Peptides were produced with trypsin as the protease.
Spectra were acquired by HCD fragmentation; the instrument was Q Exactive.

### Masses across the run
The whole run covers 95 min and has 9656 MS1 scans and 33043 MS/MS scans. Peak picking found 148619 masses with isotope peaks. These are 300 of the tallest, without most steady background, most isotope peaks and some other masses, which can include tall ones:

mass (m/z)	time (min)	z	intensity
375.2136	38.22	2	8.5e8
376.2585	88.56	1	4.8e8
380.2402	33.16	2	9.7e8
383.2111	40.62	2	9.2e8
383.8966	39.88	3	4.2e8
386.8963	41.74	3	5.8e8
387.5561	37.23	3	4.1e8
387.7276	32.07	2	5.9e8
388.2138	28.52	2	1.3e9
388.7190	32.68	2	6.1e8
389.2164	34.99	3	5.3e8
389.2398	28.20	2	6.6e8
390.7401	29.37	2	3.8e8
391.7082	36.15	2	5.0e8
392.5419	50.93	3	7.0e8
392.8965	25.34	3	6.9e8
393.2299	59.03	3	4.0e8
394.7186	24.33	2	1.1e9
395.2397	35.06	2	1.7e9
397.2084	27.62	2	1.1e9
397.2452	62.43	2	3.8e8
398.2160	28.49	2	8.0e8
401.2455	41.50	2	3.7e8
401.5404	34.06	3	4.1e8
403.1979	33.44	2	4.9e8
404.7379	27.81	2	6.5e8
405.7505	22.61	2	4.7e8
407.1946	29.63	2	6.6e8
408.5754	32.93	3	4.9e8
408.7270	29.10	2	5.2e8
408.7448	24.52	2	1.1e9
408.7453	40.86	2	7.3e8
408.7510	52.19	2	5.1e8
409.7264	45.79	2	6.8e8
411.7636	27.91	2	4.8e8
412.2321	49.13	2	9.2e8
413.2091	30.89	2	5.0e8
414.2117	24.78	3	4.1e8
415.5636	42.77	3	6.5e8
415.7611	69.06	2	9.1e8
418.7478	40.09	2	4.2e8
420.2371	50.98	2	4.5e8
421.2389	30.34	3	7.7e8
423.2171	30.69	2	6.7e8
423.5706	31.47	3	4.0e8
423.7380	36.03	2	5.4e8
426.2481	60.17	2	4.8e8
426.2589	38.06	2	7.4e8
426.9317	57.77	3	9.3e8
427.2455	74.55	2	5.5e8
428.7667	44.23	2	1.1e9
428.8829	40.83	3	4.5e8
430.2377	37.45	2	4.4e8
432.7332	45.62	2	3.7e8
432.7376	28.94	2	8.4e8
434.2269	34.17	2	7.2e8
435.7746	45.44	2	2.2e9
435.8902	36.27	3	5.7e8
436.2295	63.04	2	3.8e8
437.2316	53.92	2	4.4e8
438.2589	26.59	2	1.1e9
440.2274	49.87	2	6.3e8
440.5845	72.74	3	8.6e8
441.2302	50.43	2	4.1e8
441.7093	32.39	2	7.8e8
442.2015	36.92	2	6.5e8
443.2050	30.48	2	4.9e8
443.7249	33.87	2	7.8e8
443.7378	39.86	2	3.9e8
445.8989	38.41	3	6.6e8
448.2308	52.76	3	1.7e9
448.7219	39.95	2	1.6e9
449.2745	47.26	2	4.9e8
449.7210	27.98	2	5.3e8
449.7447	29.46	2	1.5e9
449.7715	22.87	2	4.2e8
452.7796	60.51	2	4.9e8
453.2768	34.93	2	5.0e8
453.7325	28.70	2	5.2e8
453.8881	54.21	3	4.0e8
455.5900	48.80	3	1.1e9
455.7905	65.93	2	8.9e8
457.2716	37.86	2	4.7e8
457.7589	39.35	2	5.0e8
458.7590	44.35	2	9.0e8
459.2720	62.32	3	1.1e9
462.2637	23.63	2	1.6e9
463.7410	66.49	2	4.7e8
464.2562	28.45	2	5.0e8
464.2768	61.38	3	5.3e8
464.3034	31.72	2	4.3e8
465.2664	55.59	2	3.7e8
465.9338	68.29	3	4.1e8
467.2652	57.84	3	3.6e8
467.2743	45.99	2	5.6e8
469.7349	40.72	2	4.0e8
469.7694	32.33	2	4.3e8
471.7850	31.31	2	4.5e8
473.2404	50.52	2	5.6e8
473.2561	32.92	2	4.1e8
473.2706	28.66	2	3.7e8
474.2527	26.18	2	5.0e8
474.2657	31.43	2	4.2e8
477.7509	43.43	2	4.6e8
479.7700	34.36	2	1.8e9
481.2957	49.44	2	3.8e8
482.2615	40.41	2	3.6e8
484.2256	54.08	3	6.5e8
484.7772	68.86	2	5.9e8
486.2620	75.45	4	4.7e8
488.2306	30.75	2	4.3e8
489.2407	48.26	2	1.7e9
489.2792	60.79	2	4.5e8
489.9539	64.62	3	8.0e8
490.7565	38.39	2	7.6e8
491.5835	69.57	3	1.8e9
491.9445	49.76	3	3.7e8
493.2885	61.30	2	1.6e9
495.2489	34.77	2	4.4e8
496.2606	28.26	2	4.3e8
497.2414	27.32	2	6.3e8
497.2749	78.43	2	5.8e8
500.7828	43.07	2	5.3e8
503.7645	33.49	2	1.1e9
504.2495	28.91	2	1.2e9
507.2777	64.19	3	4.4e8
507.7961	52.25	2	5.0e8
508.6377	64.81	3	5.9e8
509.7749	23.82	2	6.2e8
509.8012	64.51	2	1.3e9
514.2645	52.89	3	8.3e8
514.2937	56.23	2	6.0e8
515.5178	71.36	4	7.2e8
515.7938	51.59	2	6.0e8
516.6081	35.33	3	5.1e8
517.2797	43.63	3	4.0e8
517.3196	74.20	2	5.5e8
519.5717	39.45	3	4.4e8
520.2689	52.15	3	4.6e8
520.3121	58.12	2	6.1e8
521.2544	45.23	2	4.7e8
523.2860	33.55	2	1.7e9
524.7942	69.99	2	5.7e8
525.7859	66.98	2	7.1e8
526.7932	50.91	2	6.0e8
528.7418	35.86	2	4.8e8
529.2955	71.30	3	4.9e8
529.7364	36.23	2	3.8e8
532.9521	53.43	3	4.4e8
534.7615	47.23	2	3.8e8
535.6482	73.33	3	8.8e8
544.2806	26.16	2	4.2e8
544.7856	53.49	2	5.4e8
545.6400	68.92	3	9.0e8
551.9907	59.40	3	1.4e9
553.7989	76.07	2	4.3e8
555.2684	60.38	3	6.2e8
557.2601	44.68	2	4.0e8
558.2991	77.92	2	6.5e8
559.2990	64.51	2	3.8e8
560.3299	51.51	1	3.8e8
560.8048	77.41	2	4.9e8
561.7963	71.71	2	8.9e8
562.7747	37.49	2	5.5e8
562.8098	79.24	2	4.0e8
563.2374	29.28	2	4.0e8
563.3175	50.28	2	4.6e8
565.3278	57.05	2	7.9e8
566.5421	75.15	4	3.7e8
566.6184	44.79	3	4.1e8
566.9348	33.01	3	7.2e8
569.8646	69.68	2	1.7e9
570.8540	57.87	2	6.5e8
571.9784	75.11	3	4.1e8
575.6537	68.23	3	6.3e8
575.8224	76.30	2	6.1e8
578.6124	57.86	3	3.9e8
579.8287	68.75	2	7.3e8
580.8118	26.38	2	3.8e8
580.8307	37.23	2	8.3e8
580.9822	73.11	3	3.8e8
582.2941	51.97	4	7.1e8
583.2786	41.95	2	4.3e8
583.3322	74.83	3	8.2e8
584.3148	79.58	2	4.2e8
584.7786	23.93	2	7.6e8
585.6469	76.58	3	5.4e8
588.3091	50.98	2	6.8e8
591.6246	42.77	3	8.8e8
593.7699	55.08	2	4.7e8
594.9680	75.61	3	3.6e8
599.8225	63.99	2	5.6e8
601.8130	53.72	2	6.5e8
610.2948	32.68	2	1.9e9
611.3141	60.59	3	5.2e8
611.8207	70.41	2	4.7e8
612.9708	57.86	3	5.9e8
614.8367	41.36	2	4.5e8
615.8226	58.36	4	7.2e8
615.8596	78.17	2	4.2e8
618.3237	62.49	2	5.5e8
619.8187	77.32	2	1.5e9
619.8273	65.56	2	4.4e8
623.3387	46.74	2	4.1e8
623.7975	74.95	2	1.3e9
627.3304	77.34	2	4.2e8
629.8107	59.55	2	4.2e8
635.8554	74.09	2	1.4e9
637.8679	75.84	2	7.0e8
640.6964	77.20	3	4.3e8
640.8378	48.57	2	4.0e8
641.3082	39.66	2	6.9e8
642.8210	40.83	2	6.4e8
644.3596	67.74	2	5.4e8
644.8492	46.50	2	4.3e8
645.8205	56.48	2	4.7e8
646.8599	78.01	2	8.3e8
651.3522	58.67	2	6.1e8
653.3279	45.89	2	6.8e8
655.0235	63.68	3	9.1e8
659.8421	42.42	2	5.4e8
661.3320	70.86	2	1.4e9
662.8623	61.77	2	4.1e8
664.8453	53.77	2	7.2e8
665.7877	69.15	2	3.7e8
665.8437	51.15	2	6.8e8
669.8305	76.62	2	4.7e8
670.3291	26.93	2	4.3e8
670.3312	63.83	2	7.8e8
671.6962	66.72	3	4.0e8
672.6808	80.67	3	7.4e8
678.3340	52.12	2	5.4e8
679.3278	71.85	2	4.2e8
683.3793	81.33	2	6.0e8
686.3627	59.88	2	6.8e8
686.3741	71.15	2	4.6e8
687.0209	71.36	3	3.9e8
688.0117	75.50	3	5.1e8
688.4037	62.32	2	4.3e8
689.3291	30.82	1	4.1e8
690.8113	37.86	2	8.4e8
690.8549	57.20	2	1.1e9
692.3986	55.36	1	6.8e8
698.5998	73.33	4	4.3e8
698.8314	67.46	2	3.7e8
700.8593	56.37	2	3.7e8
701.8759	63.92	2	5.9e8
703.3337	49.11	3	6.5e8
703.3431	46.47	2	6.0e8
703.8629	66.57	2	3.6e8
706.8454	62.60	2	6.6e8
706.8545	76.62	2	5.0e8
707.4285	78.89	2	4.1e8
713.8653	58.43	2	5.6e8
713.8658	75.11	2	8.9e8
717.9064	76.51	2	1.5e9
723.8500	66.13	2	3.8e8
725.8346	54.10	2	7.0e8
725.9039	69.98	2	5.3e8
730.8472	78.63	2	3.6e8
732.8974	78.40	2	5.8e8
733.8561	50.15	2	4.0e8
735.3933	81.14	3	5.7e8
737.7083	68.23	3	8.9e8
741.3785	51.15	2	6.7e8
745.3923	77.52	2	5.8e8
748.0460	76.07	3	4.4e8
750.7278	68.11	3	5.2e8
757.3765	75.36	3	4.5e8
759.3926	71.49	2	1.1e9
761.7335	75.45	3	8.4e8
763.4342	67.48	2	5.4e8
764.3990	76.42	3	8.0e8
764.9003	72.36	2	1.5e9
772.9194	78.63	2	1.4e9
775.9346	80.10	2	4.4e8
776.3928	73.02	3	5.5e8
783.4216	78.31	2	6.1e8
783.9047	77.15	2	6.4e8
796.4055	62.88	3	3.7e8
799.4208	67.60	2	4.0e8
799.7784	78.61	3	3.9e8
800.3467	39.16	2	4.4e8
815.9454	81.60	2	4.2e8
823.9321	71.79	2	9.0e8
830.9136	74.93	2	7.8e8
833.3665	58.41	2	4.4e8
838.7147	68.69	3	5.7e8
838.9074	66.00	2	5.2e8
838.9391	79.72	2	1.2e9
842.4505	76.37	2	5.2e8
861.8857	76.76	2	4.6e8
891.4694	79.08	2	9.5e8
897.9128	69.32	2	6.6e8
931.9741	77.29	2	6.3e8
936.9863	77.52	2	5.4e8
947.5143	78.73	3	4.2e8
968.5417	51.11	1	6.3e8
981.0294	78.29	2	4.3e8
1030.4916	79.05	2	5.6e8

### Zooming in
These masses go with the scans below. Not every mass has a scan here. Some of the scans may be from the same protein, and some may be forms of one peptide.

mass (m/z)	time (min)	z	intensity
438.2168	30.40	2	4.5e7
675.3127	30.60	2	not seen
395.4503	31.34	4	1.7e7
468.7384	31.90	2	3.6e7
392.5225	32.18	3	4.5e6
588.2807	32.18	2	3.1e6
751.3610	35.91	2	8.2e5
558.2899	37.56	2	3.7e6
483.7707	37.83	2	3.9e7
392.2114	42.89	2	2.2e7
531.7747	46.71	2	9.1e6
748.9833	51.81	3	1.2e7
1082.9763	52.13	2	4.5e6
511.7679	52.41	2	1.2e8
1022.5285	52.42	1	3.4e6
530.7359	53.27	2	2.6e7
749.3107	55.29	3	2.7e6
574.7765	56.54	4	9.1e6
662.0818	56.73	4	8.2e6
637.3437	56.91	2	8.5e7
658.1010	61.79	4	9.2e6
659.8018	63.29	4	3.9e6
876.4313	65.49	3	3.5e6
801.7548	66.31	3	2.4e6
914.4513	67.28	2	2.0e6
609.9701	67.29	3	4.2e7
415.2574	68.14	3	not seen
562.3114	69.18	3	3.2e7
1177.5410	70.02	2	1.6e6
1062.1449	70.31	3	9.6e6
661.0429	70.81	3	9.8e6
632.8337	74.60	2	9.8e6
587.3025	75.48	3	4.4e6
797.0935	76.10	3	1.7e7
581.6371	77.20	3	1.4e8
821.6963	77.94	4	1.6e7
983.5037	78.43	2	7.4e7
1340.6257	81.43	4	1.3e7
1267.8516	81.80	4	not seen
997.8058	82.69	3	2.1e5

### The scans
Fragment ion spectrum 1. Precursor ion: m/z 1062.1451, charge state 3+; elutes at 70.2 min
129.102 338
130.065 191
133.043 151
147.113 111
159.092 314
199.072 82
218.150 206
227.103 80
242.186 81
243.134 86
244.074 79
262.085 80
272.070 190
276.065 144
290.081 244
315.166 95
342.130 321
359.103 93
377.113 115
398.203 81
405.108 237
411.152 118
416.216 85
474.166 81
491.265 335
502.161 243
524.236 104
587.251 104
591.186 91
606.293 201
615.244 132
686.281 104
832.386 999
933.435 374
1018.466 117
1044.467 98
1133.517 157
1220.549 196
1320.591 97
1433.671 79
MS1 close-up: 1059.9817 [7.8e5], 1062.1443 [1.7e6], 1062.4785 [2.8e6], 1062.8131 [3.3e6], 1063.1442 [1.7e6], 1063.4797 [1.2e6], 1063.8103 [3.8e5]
Top hit: LKC[Carbamidomethyl]DEWSVTSGGLIEC[Carbamidomethyl]ESAETPEDC[Carbamidomethyl]IAK
Certainty: 0.90
Explained peaks: [(129.102, "y1-H2O"), (133.043, "C(cam) immonium"), (147.113, "y1"), (159.092, "W immonium"), (218.150, "y2"), (227.103, "internal PE"), (242.186, "b2"), (243.134, "internal IE"), (262.085, "internal EC[Carbamidomethyl]-CO"), (272.070, "internal EC[Carbamidomethyl]-H2O"), (276.065, "internal C[Carbamidomethyl]D"), (290.081, "internal EC[Carbamidomethyl]"), (315.166, "internal SGGL"), (342.130, "internal PED"), (359.103, "internal C[Carbamidomethyl]ES-H2O"), (377.113, "internal C[Carbamidomethyl]ES"), (405.108, "internal C[Carbamidomethyl]DE"), (491.265, "y4"), (502.161, "internal PEDC[Carbamidomethyl]"), (591.186, "internal C[Carbamidomethyl]DEW"), (606.293, "y5"), (615.244, "internal PEDC[Carbamidomethyl]I"), (686.281, "internal PEDC[Carbamidomethyl]IA"), (832.386, "y7"), (933.435, "y8"), (1018.466, "b8"), (1044.467, "y9-H2O"), (1133.517, "y10"), (1220.549, "y11"), (1320.591, "b12"), (1433.671, "b13")]

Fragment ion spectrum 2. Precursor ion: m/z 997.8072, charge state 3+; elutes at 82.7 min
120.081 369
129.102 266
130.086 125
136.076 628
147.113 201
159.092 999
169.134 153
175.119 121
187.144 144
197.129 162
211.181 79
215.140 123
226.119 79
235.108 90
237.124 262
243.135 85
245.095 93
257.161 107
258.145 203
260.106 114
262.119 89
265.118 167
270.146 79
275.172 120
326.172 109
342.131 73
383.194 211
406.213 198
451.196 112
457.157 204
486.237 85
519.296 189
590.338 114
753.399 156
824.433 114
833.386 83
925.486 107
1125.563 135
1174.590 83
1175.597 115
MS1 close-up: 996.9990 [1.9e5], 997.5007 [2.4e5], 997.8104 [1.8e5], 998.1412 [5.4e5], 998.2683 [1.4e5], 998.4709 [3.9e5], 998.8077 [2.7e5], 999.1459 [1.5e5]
Top hit: TYWPVGEPDEDSLYTIEATAYALMQK
Certainty: 0.90
Explained peaks: [(129.102, "y1-H2O"), (130.086, "y1-NH3"), (136.076, "Y immonium"), (147.113, "y1"), (159.092, "W immonium"), (169.134, "internal PV-CO"), (187.144, "internal TI-CO"), (197.129, "internal PV"), (215.140, "internal TI"), (235.108, "internal AY"), (237.124, "a2"), (243.135, "internal IE"), (257.161, "y2-H2O"), (258.145, "y2-NH3"), (260.106, "internal MQ"), (265.118, "b2"), (275.172, "y2"), (342.131, "internal EPD"), (383.194, "internal PVGE"), (406.213, "y3"), (451.196, "b3"), (457.157, "internal PDED"), (519.296, "y4"), (590.338, "y5"), (753.399, "y6"), (824.433, "y7"), (833.386, "b7"), (925.486, "y8"), (1125.563, "y10")]

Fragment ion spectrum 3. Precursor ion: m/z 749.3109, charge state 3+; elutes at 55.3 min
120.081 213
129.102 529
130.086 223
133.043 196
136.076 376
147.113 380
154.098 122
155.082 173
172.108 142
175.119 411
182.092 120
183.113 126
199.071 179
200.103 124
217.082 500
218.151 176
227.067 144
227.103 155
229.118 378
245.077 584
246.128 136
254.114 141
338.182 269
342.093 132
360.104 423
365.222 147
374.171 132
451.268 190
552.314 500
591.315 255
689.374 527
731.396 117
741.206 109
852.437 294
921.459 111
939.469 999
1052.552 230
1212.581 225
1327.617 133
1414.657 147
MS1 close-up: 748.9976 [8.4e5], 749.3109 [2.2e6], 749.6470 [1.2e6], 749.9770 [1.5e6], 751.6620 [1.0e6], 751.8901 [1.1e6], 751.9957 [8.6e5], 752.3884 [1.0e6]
Top hit: LN[Deamidated]EDEDDSDC[Carbamidomethyl]ISYHTIYR
Certainty: 0.98
Explained peaks: [(133.043, "C(cam) immonium"), (136.076, "Y immonium"), (175.119, "y1"), (217.082, "internal N[Deamidated]E-CO"), (227.067, "internal N[Deamidated]E-H2O"), (229.118, "b2"), (245.077, "internal N[Deamidated]E"), (338.182, "y2"), (342.093, "internal N[Deamidated]ED-H2O"), (360.104, "internal N[Deamidated]ED"), (451.268, "y3"), (552.314, "y4"), (689.374, "y5"), (852.437, "y6"), (921.459, "y7-H2O"), (939.469, "y7"), (1052.552, "y8"), (1212.581, "y9"), (1327.617, "y10")]

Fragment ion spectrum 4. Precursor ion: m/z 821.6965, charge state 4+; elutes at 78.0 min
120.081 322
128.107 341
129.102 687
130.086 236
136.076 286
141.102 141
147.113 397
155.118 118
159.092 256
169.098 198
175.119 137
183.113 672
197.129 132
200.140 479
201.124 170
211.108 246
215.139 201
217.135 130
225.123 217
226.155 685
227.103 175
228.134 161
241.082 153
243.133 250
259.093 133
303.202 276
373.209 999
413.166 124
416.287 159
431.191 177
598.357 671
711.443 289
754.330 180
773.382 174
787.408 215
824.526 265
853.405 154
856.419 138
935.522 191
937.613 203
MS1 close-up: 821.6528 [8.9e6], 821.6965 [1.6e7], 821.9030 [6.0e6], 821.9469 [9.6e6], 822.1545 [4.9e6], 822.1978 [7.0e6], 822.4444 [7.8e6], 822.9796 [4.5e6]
Top hit: QVEEGTQVLELPFKGDDITM[Oxidation]VLILPKPEK picked at isotope +1
Certainty: 0.90
Explained peaks: [(120.081, "F immonium"), (129.102, "y1-H2O"), (130.086, "y1-NH3"), (147.113, "y1"), (197.129, "internal IT-H2O"), (200.140, "a2"), (211.108, "b2-NH3"), (215.139, "internal IT"), (225.123, "internal LE-H2O"), (226.155, "internal PK"), (227.103, "internal PE"), (228.134, "b2"), (241.082, "internal EE-H2O"), (243.133, "internal LE"), (259.093, "internal EE"), (373.209, "y3"), (598.357, "y5"), (711.443, "y6"), (824.526, "y7"), (853.405, "b8-H2O"), (937.613, "y8")]

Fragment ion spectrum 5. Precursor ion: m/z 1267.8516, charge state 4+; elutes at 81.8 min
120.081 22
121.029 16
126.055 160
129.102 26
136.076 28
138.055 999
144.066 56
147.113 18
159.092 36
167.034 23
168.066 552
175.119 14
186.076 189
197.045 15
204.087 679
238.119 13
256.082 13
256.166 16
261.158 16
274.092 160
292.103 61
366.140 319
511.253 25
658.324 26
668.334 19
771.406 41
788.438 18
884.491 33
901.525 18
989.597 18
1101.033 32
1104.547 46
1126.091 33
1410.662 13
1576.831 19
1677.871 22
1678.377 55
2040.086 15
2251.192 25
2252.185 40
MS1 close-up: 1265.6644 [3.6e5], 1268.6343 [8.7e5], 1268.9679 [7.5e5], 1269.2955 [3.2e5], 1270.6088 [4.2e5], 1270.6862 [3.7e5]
Top hit: unassigned

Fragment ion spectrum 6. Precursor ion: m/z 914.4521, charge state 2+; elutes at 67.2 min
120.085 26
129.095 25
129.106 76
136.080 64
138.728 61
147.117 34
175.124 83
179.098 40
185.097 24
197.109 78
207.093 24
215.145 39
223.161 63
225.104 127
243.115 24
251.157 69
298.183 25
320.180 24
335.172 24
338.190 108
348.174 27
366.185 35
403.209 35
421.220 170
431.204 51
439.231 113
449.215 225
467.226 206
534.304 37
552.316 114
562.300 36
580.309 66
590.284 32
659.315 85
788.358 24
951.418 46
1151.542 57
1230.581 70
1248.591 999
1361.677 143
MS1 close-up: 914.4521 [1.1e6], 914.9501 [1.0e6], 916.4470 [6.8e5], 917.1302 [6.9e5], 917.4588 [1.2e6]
Top hit: ELSHLPSLYEYSAYR
Certainty: 0.90
Explained peaks: [(439.231, "a4"), (449.215, "b4-H2O"), (467.226, "b4"), (552.316, "a5"), (562.300, "b5-H2O"), (580.309, "b5"), (590.284, "internal PSLYE"), (659.315, "y5"), (788.358, "y6"), (951.418, "y7"), (1151.542, "y9"), (1230.581, "y10-H2O"), (1248.591, "y10"), (1361.677, "y11")]

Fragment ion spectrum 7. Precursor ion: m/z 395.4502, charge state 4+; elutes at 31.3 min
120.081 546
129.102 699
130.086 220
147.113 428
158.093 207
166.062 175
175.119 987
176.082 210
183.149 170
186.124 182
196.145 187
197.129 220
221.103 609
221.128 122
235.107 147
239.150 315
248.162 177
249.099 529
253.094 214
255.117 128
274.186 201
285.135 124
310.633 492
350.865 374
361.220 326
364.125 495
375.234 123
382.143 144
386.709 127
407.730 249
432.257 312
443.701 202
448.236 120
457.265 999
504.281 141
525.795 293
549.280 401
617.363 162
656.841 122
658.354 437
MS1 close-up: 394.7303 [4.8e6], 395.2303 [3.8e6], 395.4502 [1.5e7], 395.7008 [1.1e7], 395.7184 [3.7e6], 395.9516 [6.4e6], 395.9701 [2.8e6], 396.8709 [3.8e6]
Top hit: EHDFHVRPEASVR
Certainty: 0.99
Explained peaks: [(120.081, "F immonium"), (158.093, "y1-NH3"), (175.119, "y1"), (249.099, "b2-H2O"), (253.094, "internal HD"), (274.186, "y2"), (285.135, "internal FH"), (350.865, "y9³⁺"), (361.220, "y3"), (364.125, "b3-H2O"), (407.730, "y7²⁺"), (432.257, "y4"), (457.265, "y8²⁺"), (525.795, "y9²⁺"), (656.841, "y11²⁺"), (658.354, "y6")]

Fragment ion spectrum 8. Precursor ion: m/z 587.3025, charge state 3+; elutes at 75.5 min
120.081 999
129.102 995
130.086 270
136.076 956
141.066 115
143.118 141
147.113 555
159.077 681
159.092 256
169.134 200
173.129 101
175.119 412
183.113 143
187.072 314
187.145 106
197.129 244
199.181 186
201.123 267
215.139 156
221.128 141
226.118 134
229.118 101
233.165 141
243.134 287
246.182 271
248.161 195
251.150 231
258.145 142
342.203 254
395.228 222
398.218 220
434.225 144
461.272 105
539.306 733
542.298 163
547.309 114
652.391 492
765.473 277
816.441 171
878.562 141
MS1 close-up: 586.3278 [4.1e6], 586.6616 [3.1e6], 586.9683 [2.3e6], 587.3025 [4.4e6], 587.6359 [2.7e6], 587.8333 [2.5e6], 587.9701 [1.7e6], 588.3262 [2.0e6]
Top hit: MTM[Oxidation]DDTGLLLIGGLHR picked at isotope +1
Certainty: 0.60
Alternatives: M[Oxidation]TMDDTGLLLIGGLHR picked at isotope +1 [0.30]
The site of the modification is ambiguous.
Explained peaks (best match): [(175.119, "y1"), (539.306, "y5"), (652.391, "y6"), (765.473, "y7"), (878.562, "y8")]

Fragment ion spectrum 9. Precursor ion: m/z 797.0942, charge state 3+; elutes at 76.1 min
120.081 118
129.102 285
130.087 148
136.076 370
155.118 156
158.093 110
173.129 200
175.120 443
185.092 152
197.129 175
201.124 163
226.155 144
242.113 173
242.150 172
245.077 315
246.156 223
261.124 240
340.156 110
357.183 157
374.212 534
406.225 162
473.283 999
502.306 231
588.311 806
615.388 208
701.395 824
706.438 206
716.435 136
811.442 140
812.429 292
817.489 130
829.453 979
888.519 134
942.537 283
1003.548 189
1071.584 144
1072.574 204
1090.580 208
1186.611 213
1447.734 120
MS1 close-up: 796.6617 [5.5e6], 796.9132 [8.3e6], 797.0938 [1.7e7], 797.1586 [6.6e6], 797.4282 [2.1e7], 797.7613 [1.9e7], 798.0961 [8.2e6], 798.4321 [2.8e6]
Top hit: KPYILTTADSLDEIQLDVQAR
Certainty: 0.99
Explained peaks: [(136.076, "Y immonium"), (158.093, "y1-NH3"), (173.129, "internal SL-CO"), (175.120, "y1"), (201.124, "internal SL"), (226.155, "b2"), (242.150, "internal IQ"), (245.077, "internal DE"), (246.156, "y2"), (261.124, "internal PY"), (374.212, "y3"), (406.225, "y7-H2O²⁺"), (473.283, "y4"), (502.306, "b4"), (588.311, "y5"), (615.388, "b5"), (701.395, "y6"), (716.435, "b6"), (811.442, "y7-H2O"), (812.429, "y7-NH3"), (817.489, "b7"), (829.453, "y7"), (888.519, "b8"), (942.537, "y8"), (1003.548, "b9"), (1071.584, "y9"), (1090.580, "b10"), (1186.611, "y10"), (1447.734, "b13")]

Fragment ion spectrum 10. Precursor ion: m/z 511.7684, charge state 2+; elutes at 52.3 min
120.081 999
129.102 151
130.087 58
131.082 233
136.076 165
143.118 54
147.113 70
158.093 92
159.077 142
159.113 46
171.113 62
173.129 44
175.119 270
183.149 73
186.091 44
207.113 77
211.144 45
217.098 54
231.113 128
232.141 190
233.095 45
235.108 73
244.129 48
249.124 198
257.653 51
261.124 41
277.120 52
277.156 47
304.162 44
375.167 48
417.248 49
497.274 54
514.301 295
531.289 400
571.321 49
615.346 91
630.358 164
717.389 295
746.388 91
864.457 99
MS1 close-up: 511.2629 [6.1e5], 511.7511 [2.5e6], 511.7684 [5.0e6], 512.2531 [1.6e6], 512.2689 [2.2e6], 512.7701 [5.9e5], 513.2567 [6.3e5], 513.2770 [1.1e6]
Top hit: SAFSVGLEGR
Certainty: 0.99
Explained peaks: [(120.081, "F immonium"), (131.082, "a2"), (143.118, "internal GL-CO"), (158.093, "y1-NH3"), (159.077, "b2"), (171.113, "internal GL"), (175.119, "y1"), (207.113, "internal FS-CO"), (217.098, "internal FS-H2O"), (232.141, "y2"), (235.108, "internal FS"), (244.129, "internal SVG"), (375.167, "b4-H2O"), (531.289, "y5"), (630.358, "y6"), (717.389, "y7"), (864.457, "y8")]

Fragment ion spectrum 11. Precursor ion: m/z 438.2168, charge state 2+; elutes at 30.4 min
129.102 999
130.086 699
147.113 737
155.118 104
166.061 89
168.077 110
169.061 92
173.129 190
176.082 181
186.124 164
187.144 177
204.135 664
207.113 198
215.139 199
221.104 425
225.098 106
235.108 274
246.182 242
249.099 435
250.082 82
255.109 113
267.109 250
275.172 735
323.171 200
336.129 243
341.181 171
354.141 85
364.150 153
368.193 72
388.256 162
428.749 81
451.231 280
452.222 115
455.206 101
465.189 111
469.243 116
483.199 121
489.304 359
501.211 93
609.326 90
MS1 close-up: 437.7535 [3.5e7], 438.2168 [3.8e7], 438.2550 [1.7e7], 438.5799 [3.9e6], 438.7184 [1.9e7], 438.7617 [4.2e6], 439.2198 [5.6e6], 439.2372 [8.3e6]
Top hit: EHSFEVK
Certainty: 0.98
Explained peaks: [(129.102, "y1-H2O"), (130.086, "y1-NH3"), (147.113, "y1"), (246.182, "y2"), (249.099, "b2-H2O"), (267.109, "b2"), (336.129, "b3-H2O"), (354.141, "b3"), (364.150, "internal SFE"), (483.199, "b4-H2O"), (501.211, "b4"), (609.326, "y5")]

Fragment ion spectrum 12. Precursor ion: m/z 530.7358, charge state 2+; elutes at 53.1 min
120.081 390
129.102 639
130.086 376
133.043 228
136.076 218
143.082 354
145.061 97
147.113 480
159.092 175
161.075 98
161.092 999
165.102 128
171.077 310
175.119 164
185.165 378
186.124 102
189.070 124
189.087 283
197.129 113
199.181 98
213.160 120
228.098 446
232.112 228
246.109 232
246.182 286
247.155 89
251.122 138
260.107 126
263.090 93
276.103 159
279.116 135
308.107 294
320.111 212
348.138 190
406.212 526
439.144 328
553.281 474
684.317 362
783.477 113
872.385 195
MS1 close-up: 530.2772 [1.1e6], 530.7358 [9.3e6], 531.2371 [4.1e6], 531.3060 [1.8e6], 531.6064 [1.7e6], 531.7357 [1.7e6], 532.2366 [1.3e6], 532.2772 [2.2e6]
Top hit: TSGMMFC[Carbamidomethyl]VK
Certainty: 0.99
Explained peaks: [(120.081, "F immonium"), (129.102, "y1-H2O"), (130.086, "y1-NH3"), (133.043, "C(cam) immonium"), (145.061, "internal SG"), (147.113, "y1"), (161.075, "internal GM-CO"), (161.092, "a2"), (171.077, "b2-H2O"), (189.070, "internal GM"), (189.087, "b2"), (228.098, "b3-H2O"), (232.112, "internal C[Carbamidomethyl]V-CO"), (246.109, "b3"), (246.182, "y2"), (251.122, "internal MF-CO"), (260.107, "internal C[Carbamidomethyl]V"), (263.090, "internal MM"), (276.103, "internal SGM"), (279.116, "internal MF"), (308.107, "internal FC[Carbamidomethyl]"), (320.111, "internal GMM"), (406.212, "y3"), (439.144, "internal MFC[Carbamidomethyl]"), (553.281, "y4"), (684.317, "y5"), (872.385, "y7")]

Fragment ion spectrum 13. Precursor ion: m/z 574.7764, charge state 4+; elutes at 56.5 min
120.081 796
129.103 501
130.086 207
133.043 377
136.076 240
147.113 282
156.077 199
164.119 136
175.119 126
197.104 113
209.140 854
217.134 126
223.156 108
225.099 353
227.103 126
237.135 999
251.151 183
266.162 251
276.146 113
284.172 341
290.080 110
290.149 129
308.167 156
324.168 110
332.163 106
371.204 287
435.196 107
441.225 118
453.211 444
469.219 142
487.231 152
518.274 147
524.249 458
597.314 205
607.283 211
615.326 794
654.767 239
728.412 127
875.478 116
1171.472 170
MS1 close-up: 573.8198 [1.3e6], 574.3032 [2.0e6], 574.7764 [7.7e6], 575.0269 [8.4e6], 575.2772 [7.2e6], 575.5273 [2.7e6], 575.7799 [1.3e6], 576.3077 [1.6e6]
Top hit: HVSEATC[Carbamidomethyl]EEQHLFLPFSHK
Certainty: 0.99
Explained peaks: [(120.081, "F immonium"), (129.103, "y1-H2O"), (130.086, "y1-NH3"), (133.043, "C(cam) immonium"), (147.113, "y1"), (197.104, "internal SH-CO"), (209.140, "a2"), (223.156, "internal HL-CO"), (225.099, "internal SH"), (237.135, "b2"), (251.151, "internal HL"), (266.162, "y2-H2O"), (284.172, "y2"), (290.080, "internal C[Carbamidomethyl]E"), (308.167, "y5²⁺"), (324.168, "b3"), (332.163, "internal PFS"), (371.204, "y3"), (435.196, "b4-H2O"), (453.211, "b4"), (469.219, "internal PFSH"), (518.274, "y4"), (524.249, "b5"), (597.314, "y5-H2O"), (607.283, "b6-H2O"), (615.326, "y5"), (654.767, "b11²⁺"), (728.412, "y6"), (875.478, "y7"), (1171.472, "b10")]

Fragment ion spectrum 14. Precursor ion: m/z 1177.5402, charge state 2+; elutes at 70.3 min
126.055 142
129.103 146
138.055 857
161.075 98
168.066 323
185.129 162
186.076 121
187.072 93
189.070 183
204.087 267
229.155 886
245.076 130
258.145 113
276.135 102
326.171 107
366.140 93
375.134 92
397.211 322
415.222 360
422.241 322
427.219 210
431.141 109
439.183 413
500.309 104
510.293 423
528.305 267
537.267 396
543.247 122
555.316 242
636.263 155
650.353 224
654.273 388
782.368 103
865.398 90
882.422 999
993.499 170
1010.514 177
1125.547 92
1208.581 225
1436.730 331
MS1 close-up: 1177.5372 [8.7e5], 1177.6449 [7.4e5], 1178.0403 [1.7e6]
Top hit: GMADEDGLEPTIDKPPEDSQPL
Certainty: 0.90
Explained peaks: [(161.075, "a2"), (189.070, "b2"), (229.155, "y2"), (375.134, "b4"), (397.211, "internal GLEP"), (427.219, "y4-NH3"), (431.141, "internal ADED"), (439.183, "internal PPED"), (555.316, "internal PTIDK"), (654.273, "internal PPEDSQ"), (865.398, "y8-NH3"), (882.422, "y8"), (993.499, "y9-NH3"), (1010.514, "y9"), (1125.547, "y10"), (1436.730, "y13")]

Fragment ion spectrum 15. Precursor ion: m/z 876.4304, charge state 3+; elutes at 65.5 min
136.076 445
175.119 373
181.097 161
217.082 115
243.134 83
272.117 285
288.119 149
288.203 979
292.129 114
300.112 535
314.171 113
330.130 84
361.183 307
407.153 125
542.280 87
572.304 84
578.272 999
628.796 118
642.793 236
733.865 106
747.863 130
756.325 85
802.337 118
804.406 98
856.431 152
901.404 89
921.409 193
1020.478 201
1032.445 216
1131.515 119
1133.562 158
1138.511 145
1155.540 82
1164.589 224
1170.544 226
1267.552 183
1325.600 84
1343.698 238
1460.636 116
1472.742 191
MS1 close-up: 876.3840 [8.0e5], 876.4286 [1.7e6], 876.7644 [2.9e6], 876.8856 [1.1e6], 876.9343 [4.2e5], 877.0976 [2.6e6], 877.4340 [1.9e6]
Top hit: C[Pyro-carbamidomethyl]RPGYRPVADEPIIVTC[Carbamidomethyl]QEDLR
Certainty: 0.40
Explained peaks: [(136.076, "Y immonium"), (175.119, "y1"), (272.117, "a2"), (288.203, "y2"), (300.112, "b2"), (578.272, "b10²⁺"), (642.793, "b11²⁺"), (747.863, "b13²⁺"), (756.325, "b6-NH3"), (804.406, "b14²⁺"), (921.409, "y7"), (1020.478, "y8"), (1133.562, "y9"), (1138.511, "b10-NH3"), (1155.540, "b10"), (1164.589, "y20²⁺"), (1170.544, "b20²⁺"), (1267.552, "b11-NH3"), (1343.698, "y11"), (1472.742, "y12")]

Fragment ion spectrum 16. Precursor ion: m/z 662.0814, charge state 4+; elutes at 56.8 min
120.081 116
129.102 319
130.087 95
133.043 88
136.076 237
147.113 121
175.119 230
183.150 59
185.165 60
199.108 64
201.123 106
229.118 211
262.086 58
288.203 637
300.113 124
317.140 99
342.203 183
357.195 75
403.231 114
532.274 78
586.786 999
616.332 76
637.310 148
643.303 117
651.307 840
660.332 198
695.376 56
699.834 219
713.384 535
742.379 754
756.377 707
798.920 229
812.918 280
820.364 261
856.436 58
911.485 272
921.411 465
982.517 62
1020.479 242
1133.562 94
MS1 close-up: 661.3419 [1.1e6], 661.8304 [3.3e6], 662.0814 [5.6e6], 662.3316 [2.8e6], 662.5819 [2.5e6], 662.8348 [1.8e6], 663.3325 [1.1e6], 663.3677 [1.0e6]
Top hit: C[Carbamidomethyl]RPGYRPVADEPIIVTC[Carbamidomethyl]QEDLR picked at isotope +1
Certainty: 0.99
Explained peaks: [(133.043, "a1"), (136.076, "Y immonium"), (175.119, "y1"), (201.123, "internal VT"), (229.118, "internal DL"), (262.086, "internal TC[Carbamidomethyl]"), (288.203, "y2"), (300.113, "b2-NH3"), (317.140, "b2"), (403.231, "y3"), (532.274, "y4"), (586.786, "b10²⁺"), (643.303, "y5-NH3"), (651.307, "b11²⁺"), (660.332, "y5"), (699.834, "b12²⁺"), (756.377, "b13²⁺"), (812.918, "b14²⁺"), (820.364, "y6"), (921.411, "y7"), (1020.479, "y8"), (1133.562, "y9")]

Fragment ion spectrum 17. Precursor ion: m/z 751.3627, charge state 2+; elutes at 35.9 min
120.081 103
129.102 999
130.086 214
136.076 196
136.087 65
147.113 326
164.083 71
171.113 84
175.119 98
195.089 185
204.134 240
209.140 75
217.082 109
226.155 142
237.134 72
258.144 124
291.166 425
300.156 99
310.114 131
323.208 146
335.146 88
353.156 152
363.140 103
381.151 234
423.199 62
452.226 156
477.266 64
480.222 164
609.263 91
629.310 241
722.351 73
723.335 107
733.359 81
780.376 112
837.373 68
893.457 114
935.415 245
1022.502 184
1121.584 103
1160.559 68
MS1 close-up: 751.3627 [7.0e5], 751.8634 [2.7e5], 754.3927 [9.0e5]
Top hit: KYRGMGSLDAM[Oxidation]EK
Certainty: 0.55
Explained peaks: [(129.102, "y1-H2O"), (130.086, "y1-NH3"), (136.076, "Y immonium"), (147.113, "y1"), (258.144, "y2-H2O"), (300.156, "internal LDA"), (353.156, "y6-NH3²⁺"), (423.199, "y3"), (609.263, "y5"), (722.351, "y6"), (780.376, "b7"), (893.457, "b8")]

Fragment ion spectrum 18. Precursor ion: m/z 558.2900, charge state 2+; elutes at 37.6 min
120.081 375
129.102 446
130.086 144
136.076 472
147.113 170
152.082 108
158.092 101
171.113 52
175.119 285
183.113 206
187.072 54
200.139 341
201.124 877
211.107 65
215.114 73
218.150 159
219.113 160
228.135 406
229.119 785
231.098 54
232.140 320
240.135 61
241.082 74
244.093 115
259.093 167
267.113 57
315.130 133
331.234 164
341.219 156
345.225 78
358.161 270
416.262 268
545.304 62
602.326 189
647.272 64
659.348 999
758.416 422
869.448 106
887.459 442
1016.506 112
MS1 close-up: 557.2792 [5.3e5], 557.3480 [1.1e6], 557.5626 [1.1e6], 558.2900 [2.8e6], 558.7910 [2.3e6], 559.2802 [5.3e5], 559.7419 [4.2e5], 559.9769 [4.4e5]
Top hit: VEEVGGEALGR
Certainty: 0.99
Explained peaks: [(158.092, "y1-NH3"), (171.113, "internal LG"), (175.119, "y1"), (187.072, "internal GE"), (201.124, "a2"), (211.107, "b2-H2O"), (215.114, "y2-NH3"), (229.119, "b2"), (231.098, "internal EE-CO"), (232.140, "y2"), (241.082, "internal EE-H2O"), (244.093, "internal GGE"), (259.093, "internal EE"), (315.130, "internal GGEA"), (345.225, "y3"), (358.161, "b3"), (416.262, "y4"), (545.304, "y5"), (602.326, "y6"), (659.348, "y7"), (758.416, "y8"), (869.448, "y9-H2O"), (887.459, "y9"), (1016.506, "y10")]

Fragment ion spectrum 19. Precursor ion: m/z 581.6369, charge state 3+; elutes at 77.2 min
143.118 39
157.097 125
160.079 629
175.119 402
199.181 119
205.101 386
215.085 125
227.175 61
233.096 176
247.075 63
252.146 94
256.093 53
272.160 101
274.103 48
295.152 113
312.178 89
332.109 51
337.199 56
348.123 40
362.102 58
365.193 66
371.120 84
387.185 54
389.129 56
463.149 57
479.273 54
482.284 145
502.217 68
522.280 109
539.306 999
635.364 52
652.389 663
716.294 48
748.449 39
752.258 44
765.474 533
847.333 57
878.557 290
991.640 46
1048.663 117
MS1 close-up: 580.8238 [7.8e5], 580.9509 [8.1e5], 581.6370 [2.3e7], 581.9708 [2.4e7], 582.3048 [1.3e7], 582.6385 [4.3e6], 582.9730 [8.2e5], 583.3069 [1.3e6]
Top hit: MTMDDTGLLLIGGLHR
Certainty: 0.99
Explained peaks: [(175.119, "y1"), (199.181, "internal LL-CO"), (205.101, "a2"), (215.085, "b2-H2O"), (227.175, "internal LL"), (233.096, "b2"), (247.075, "internal MD"), (256.093, "internal DTG-H2O"), (272.160, "internal TGL"), (274.103, "internal DTG"), (295.152, "y2-NH3"), (312.178, "y2"), (332.109, "internal DDT"), (348.123, "internal TMD"), (362.102, "internal MDD"), (365.193, "internal GGLH"), (387.185, "internal DTGL"), (389.129, "internal DDTG"), (463.149, "internal TMDD"), (482.284, "y4"), (522.280, "y5-NH3"), (539.306, "y5"), (635.364, "y6-NH3"), (652.389, "y6"), (748.449, "y7-NH3"), (752.258, "b7"), (765.474, "y7"), (847.333, "b8-H2O"), (878.557, "y8"), (991.640, "y9"), (1048.663, "y10")]

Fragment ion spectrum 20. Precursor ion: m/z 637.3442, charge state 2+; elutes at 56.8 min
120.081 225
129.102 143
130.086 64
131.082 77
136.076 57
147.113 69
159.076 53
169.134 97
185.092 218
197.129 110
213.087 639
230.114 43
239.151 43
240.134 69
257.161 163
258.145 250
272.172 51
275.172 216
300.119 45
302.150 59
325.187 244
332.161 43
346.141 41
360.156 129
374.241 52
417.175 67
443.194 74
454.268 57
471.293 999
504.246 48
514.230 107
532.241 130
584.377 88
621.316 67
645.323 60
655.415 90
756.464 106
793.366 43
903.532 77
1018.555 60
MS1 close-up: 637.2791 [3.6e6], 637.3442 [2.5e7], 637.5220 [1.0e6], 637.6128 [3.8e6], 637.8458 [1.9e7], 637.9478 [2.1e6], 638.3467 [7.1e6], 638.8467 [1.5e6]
Top hit: ASPDFTAIPVQK
Certainty: 0.99
Explained peaks: [(120.081, "F immonium"), (129.102, "y1-H2O"), (130.086, "y1-NH3"), (131.082, "a2"), (147.113, "y1"), (159.076, "b2"), (169.134, "internal PV-CO"), (185.092, "internal SP"), (197.129, "internal PV"), (213.087, "internal PD"), (257.161, "y2-H2O"), (258.145, "y2-NH3"), (275.172, "y2"), (300.119, "internal SPD"), (325.187, "internal PVQ"), (360.156, "internal PDF"), (374.241, "y3"), (454.268, "y4-NH3"), (471.293, "y4"), (532.241, "internal PDFTA"), (584.377, "y5"), (645.323, "internal PDFTAI"), (655.415, "y6"), (756.464, "y7"), (903.532, "y8"), (1018.555, "y9")]

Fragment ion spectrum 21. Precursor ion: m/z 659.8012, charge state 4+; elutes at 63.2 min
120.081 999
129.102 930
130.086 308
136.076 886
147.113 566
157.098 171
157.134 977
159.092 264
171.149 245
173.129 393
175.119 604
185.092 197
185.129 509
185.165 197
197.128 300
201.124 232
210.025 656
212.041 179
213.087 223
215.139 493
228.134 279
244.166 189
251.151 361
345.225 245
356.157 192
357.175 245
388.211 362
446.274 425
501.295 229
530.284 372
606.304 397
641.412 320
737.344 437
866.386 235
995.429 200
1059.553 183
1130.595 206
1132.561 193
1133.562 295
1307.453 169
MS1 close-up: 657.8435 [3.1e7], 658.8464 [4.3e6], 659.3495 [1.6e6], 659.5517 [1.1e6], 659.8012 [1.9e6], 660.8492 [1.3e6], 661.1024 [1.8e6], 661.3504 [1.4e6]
Top hit: WNYGPM[Oxidation]GHDGSTGKSLREPGSGSDK
Certainty: 0.30
Explained peaks: [(129.102, "y1-H2O"), (130.086, "y1-NH3"), (136.076, "Y immonium"), (147.113, "y1"), (159.092, "W immonium"), (995.429, "b18²⁺"), (1132.561, "y11")]

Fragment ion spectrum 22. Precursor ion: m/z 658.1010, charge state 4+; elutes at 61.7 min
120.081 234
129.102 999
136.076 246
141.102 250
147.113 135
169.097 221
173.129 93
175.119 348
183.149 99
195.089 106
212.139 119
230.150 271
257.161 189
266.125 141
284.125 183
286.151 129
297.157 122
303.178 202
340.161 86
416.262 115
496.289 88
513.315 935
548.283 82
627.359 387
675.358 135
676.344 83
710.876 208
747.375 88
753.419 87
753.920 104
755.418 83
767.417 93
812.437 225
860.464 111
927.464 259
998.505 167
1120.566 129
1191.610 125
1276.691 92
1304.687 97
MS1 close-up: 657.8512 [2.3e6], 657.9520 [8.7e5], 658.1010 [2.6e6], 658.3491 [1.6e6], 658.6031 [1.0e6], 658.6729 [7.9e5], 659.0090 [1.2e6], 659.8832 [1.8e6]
Top hit: TKTETITGFRVDAIPAN[Deamidated]GQNPIQR picked at isotope +1
Certainty: 0.90
Explained peaks: [(120.081, "F immonium"), (141.102, "internal PA-CO"), (169.097, "internal PA"), (175.119, "y1"), (212.139, "b2-H2O"), (230.150, "b2"), (257.161, "y4²⁺"), (284.125, "internal PAN[Deamidated]"), (286.151, "y2-NH3"), (303.178, "y2"), (340.161, "internal QNP"), (416.262, "y3"), (496.289, "y4-NH3"), (513.315, "y4"), (548.283, "y10²⁺"), (627.359, "y5"), (675.358, "b12²⁺"), (710.876, "b13²⁺"), (755.418, "y6"), (767.417, "b14²⁺"), (812.437, "y7"), (927.464, "y8"), (998.505, "y9"), (1191.610, "y11-NH3")]

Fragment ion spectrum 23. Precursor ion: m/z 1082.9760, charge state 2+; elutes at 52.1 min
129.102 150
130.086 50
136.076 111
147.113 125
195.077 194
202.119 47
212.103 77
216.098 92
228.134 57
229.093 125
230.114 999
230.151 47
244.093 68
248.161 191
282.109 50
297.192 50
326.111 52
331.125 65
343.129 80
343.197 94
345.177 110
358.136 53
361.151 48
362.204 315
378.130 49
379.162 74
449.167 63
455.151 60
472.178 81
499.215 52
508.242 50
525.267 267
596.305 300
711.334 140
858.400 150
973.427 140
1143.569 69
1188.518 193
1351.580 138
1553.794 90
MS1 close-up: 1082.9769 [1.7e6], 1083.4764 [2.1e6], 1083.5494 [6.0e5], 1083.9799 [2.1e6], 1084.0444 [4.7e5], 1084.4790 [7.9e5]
Top hit: TQINNNEYSQDFDAYNTK
Certainty: 0.99
Explained peaks: [(129.102, "y1-H2O"), (130.086, "y1-NH3"), (136.076, "Y immonium"), (147.113, "y1"), (202.119, "a2"), (212.103, "b2-H2O"), (216.098, "internal SQ"), (228.134, "internal IN"), (229.093, "internal NN"), (230.114, "b2"), (230.151, "y2-H2O"), (244.093, "internal NE"), (248.161, "y2"), (331.125, "internal SQD"), (343.197, "b3"), (345.177, "y3-NH3"), (358.136, "internal NNE"), (361.151, "internal YSQ-H2O"), (362.204, "y3"), (378.130, "internal DFD"), (379.162, "internal YSQ"), (449.167, "internal DFDA"), (472.178, "internal NNNE"), (508.242, "y4-NH3"), (525.267, "y4"), (596.305, "y5"), (711.334, "y6"), (858.400, "y7"), (973.427, "y8"), (1188.518, "y10"), (1351.580, "y11")]

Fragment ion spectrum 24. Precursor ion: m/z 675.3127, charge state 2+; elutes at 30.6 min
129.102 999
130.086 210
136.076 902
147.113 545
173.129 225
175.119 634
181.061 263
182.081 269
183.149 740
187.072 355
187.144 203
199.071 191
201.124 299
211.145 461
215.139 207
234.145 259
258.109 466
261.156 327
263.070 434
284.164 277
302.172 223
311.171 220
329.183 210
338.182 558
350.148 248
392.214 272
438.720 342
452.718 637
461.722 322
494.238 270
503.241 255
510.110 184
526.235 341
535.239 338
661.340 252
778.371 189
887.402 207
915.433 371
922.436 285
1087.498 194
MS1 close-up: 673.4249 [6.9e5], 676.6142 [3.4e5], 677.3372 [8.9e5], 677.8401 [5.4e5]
Top hit: EGAIHREEM[Oxidation]VY
Certainty: 0.99
Explained peaks: [(136.076, "Y immonium"), (182.081, "y1"), (187.072, "b2"), (258.109, "b3"), (452.718, "b8-H2O²⁺"), (461.722, "b8²⁺"), (526.235, "b9-H2O²⁺"), (535.239, "b9²⁺"), (778.371, "y6-CH4SO"), (915.433, "y7-CH4SO"), (922.436, "b8")]

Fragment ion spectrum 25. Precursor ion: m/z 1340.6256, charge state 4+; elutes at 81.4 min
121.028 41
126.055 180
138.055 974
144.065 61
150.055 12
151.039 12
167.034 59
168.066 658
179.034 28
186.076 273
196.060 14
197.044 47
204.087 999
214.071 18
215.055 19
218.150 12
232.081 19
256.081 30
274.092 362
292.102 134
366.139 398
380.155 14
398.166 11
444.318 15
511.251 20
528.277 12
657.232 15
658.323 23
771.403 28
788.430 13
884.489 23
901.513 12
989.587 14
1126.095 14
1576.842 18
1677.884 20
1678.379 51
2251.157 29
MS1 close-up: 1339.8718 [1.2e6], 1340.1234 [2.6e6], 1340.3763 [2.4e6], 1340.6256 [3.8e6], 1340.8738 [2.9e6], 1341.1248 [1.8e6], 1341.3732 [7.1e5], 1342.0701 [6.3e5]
Top hit: none found

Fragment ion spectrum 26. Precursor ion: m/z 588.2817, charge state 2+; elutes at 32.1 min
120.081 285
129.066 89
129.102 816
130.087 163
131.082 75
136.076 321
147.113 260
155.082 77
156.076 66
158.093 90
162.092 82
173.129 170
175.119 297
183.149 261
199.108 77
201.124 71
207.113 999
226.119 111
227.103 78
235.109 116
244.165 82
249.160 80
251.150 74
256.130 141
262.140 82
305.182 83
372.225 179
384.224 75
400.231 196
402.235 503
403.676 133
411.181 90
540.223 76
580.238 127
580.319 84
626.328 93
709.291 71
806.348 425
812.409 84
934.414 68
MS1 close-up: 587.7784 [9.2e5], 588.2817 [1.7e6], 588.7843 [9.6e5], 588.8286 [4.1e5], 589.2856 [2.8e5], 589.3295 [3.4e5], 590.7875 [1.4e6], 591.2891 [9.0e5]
Top hit: SFEC[Carbamidomethyl]LHPGTK
Certainty: 0.99
Explained peaks: [(120.081, "F immonium"), (129.102, "y1-H2O"), (130.087, "y1-NH3"), (147.113, "y1"), (207.113, "a2"), (235.109, "b2"), (256.130, "internal PGT"), (305.182, "y3"), (384.224, "y4-H2O"), (402.235, "y4"), (411.181, "internal C[Carbamidomethyl]LH"), (540.223, "internal EC[Carbamidomethyl]LH"), (812.409, "y7")]

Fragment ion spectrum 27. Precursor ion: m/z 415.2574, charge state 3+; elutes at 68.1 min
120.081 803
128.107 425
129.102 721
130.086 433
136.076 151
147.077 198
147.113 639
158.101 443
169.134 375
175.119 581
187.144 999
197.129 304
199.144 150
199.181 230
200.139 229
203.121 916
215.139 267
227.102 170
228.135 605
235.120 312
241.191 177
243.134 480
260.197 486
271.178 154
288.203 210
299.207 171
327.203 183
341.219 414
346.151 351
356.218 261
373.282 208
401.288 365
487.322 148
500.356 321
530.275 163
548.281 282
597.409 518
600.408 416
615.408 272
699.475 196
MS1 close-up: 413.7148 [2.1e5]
Top hit: HPELAVPVILR
Certainty: 0.99
Explained peaks: [(175.119, "y1"), (235.120, "b2"), (271.178, "y2-NH3"), (288.203, "y2"), (299.207, "y5²⁺"), (346.151, "b3-H2O"), (401.288, "y3"), (500.356, "y4"), (530.275, "b5-H2O"), (548.281, "b5"), (597.409, "y5")]
Probably co-isolated: MVLNLLK/2 at m/z 415.76, with y1 147.113, y2 260.197, y3 373.282, y4 487.322, y5 600.408, y6 699.475

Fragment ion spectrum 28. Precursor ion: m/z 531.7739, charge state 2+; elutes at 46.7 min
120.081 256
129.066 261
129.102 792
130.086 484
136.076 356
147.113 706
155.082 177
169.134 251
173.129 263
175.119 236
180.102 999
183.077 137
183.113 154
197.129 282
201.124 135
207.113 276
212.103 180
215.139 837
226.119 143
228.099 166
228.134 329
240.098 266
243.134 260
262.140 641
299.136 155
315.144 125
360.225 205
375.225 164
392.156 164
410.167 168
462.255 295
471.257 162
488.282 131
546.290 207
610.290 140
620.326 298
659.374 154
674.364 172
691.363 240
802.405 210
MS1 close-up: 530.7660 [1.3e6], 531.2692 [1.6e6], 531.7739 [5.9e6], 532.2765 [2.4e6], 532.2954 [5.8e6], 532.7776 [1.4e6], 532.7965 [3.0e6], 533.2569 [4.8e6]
Top hit: IM[Oxidation]QWQNVK
Certainty: 0.99
Explained peaks: [(129.102, "y1-H2O"), (130.086, "y1-NH3"), (147.113, "y1"), (197.129, "b2-CH4SO"), (360.225, "y3"), (471.257, "y4-NH3"), (488.282, "y4"), (674.364, "y5")]

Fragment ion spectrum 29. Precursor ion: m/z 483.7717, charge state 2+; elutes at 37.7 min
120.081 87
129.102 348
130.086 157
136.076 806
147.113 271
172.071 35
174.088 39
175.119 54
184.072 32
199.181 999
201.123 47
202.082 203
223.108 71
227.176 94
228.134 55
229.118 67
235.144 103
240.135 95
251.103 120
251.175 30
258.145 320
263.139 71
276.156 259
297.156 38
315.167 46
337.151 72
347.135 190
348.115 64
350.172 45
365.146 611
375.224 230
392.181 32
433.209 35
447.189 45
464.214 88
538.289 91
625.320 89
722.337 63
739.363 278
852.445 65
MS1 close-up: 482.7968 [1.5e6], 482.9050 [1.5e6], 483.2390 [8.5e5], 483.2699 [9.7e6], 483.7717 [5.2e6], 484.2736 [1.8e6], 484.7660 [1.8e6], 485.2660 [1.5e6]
Top hit: LINSYVEK picked at isotope +1
Certainty: 0.99
Explained peaks: [(129.102, "y1-H2O"), (130.086, "y1-NH3"), (136.076, "Y immonium"), (147.113, "y1"), (174.088, "internal NS-CO"), (184.072, "internal NS-H2O"), (199.181, "a2"), (201.123, "internal VE-CO"), (202.082, "internal NS"), (223.108, "internal SY-CO"), (227.176, "b2"), (228.134, "internal IN"), (229.118, "internal VE"), (235.144, "internal YV-CO"), (251.103, "internal SY"), (258.145, "y2-H2O"), (263.139, "internal YV"), (276.156, "y2"), (297.156, "internal INS-H2O"), (315.167, "internal INS"), (347.135, "internal NSY-H2O"), (350.172, "internal SYV"), (365.146, "internal NSY"), (375.224, "y3"), (392.181, "internal YVE"), (464.214, "internal NSYV"), (538.289, "y4"), (625.320, "y5"), (722.337, "y6-NH3"), (739.363, "y6"), (852.445, "y7")]

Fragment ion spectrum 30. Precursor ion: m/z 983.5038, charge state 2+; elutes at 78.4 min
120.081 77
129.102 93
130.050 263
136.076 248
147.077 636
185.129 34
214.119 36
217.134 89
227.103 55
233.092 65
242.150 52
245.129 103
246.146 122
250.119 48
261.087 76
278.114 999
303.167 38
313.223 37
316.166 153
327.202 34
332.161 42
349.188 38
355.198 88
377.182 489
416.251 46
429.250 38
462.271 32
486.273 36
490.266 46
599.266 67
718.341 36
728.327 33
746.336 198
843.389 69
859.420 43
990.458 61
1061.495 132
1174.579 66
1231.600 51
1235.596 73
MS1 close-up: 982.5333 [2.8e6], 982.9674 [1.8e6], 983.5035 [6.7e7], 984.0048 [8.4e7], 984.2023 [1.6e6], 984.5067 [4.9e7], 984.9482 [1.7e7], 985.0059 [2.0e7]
Top hit: YNVLPEKEDFPFALGVQ
Certainty: 0.99
Explained peaks: [(120.081, "F immonium"), (130.050, "y1-NH3"), (136.076, "Y immonium"), (147.077, "y1"), (185.129, "internal AL"), (214.119, "internal NV"), (217.134, "internal FP-CO"), (227.103, "internal PE"), (242.150, "internal ALG"), (245.129, "internal FP"), (246.146, "y2"), (250.119, "a2"), (261.087, "b2-NH3"), (278.114, "b2"), (303.167, "y3"), (316.166, "internal PFA"), (327.202, "internal NVL"), (349.188, "a3"), (355.198, "internal PEK"), (377.182, "b3"), (416.251, "y4"), (429.250, "internal PFAL"), (462.271, "a4"), (486.273, "internal PFALG"), (490.266, "b4"), (599.266, "internal PEKED"), (746.336, "internal PEKEDF"), (1235.596, "b10")]

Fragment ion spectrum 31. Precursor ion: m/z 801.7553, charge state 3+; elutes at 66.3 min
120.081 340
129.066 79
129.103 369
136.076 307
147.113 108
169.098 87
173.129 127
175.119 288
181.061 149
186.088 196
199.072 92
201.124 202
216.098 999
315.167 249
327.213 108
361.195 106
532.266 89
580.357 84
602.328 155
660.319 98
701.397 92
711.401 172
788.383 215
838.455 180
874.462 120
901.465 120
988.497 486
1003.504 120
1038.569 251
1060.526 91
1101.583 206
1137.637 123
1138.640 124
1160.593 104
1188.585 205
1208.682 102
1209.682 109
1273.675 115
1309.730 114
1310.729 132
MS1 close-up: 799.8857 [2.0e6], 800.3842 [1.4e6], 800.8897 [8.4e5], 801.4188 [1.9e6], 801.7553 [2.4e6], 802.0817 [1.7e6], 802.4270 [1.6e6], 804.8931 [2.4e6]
Top hit: GLRPGVMYEGQLISIQQYGHR picked at isotope +1
Certainty: 0.99
Explained peaks: [(136.076, "Y immonium"), (175.119, "y1"), (327.213, "b3"), (532.266, "y4"), (580.357, "b6"), (660.319, "y5"), (711.401, "b7"), (788.383, "y6"), (874.462, "b8"), (901.465, "y7"), (988.497, "y8"), (1003.504, "b9"), (1060.526, "b10"), (1101.583, "y9"), (1160.593, "a11"), (1188.585, "b11")]

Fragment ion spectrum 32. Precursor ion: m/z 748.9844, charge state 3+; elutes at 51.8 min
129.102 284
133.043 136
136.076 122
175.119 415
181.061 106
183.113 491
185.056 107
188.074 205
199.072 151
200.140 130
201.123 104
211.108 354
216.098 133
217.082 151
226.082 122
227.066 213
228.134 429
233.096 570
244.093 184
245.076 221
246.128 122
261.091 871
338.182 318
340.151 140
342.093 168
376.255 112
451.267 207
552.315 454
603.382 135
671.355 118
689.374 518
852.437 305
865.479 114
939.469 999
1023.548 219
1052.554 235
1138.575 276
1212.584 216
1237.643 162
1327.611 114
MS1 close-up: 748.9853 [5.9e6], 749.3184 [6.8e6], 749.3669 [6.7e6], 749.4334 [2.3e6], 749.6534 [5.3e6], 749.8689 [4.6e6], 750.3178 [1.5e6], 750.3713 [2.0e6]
Relative to scan 3, the neutral mass is about 0.98 Da lighter. Recurring here: that scan's y3, y4, y5, y6, y7, y8, y9 and y10. Shifted by that mass: that scan's b2 to 228.134.
Top hit: LNEDEDDSDC[Carbamidomethyl]ISYHTIYR
Certainty: 0.99
Explained peaks: [(133.043, "C(cam) immonium"), (136.076, "Y immonium"), (175.119, "y1"), (183.113, "internal IS-H2O"), (200.140, "a2"), (201.123, "internal IS"), (211.108, "b2-NH3"), (216.098, "internal NE-CO"), (217.082, "internal ED-CO"), (226.082, "internal NE-H2O"), (227.066, "internal ED-H2O"), (228.134, "b2"), (244.093, "internal NE"), (245.076, "internal ED"), (338.182, "y2"), (340.151, "b3-NH3"), (451.267, "y3"), (552.315, "y4"), (689.374, "y5"), (852.437, "y6"), (939.469, "y7"), (1052.554, "y8"), (1212.584, "y9"), (1327.611, "y10")]

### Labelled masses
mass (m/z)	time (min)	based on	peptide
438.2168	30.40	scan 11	EHSFEVK
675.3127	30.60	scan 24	EGAIHREEM[Oxidation]VY
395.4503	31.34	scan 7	EHDFHVRPEASVR
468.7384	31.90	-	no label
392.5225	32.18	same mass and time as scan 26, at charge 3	SFEC[Carbamidomethyl]LHPGTK
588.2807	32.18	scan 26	SFEC[Carbamidomethyl]LHPGTK
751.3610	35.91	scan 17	KYRGMGSLDAM[Oxidation]EK (uncertain)
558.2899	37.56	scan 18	VEEVGGEALGR
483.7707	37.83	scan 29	LINSYVEK picked at isotope +1
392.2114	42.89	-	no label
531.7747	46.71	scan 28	IM[Oxidation]QWQNVK
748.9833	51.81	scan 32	LNEDEDDSDC[Carbamidomethyl]ISYHTIYR
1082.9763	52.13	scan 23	TQINNNEYSQDFDAYNTK
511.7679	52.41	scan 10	SAFSVGLEGR
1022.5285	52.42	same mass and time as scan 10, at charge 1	SAFSVGLEGR
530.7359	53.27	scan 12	TSGMMFC[Carbamidomethyl]VK
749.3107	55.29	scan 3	LN[Deamidated]EDEDDSDC[Carbamidomethyl]ISYHTIYR
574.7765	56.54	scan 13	HVSEATC[Carbamidomethyl]EEQHLFLPFSHK
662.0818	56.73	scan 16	C[Carbamidomethyl]RPGYRPVADEPIIVTC[Carbamidomethyl]QEDLR picked at isotope +1
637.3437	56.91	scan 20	ASPDFTAIPVQK
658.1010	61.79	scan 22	TKTETITGFRVDAIPAN[Deamidated]GQNPIQR picked at isotope +1
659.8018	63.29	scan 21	WNYGPM[Oxidation]GHDGSTGKSLREPGSGSDK (only a guess)
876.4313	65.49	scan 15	C[Pyro-carbamidomethyl]RPGYRPVADEPIIVTC[Carbamidomethyl]QEDLR (only a guess)
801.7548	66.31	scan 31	GLRPGVMYEGQLISIQQYGHR picked at isotope +1
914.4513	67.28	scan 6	ELSHLPSLYEYSAYR
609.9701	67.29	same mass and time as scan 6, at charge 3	ELSHLPSLYEYSAYR
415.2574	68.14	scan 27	HPELAVPVILR
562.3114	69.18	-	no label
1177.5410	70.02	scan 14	GMADEDGLEPTIDKPPEDSQPL
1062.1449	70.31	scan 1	LKC[Carbamidomethyl]DEWSVTSGGLIEC[Carbamidomethyl]ESAETPEDC[Carbamidomethyl]IAK
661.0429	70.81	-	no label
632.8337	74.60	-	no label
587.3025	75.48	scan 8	MTM[Oxidation]DDTGLLLIGGLHR picked at isotope +1 (site uncertain)
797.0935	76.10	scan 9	KPYILTTADSLDEIQLDVQAR
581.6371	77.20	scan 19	MTMDDTGLLLIGGLHR
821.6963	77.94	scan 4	QVEEGTQVLELPFKGDDITM[Oxidation]VLILPKPEK picked at isotope +1
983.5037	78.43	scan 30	YNVLPEKEDFPFALGVQ
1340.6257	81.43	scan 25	no label
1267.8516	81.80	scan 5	no label
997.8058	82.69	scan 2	TYWPVGEPDEDSLYTIEATAYALMQK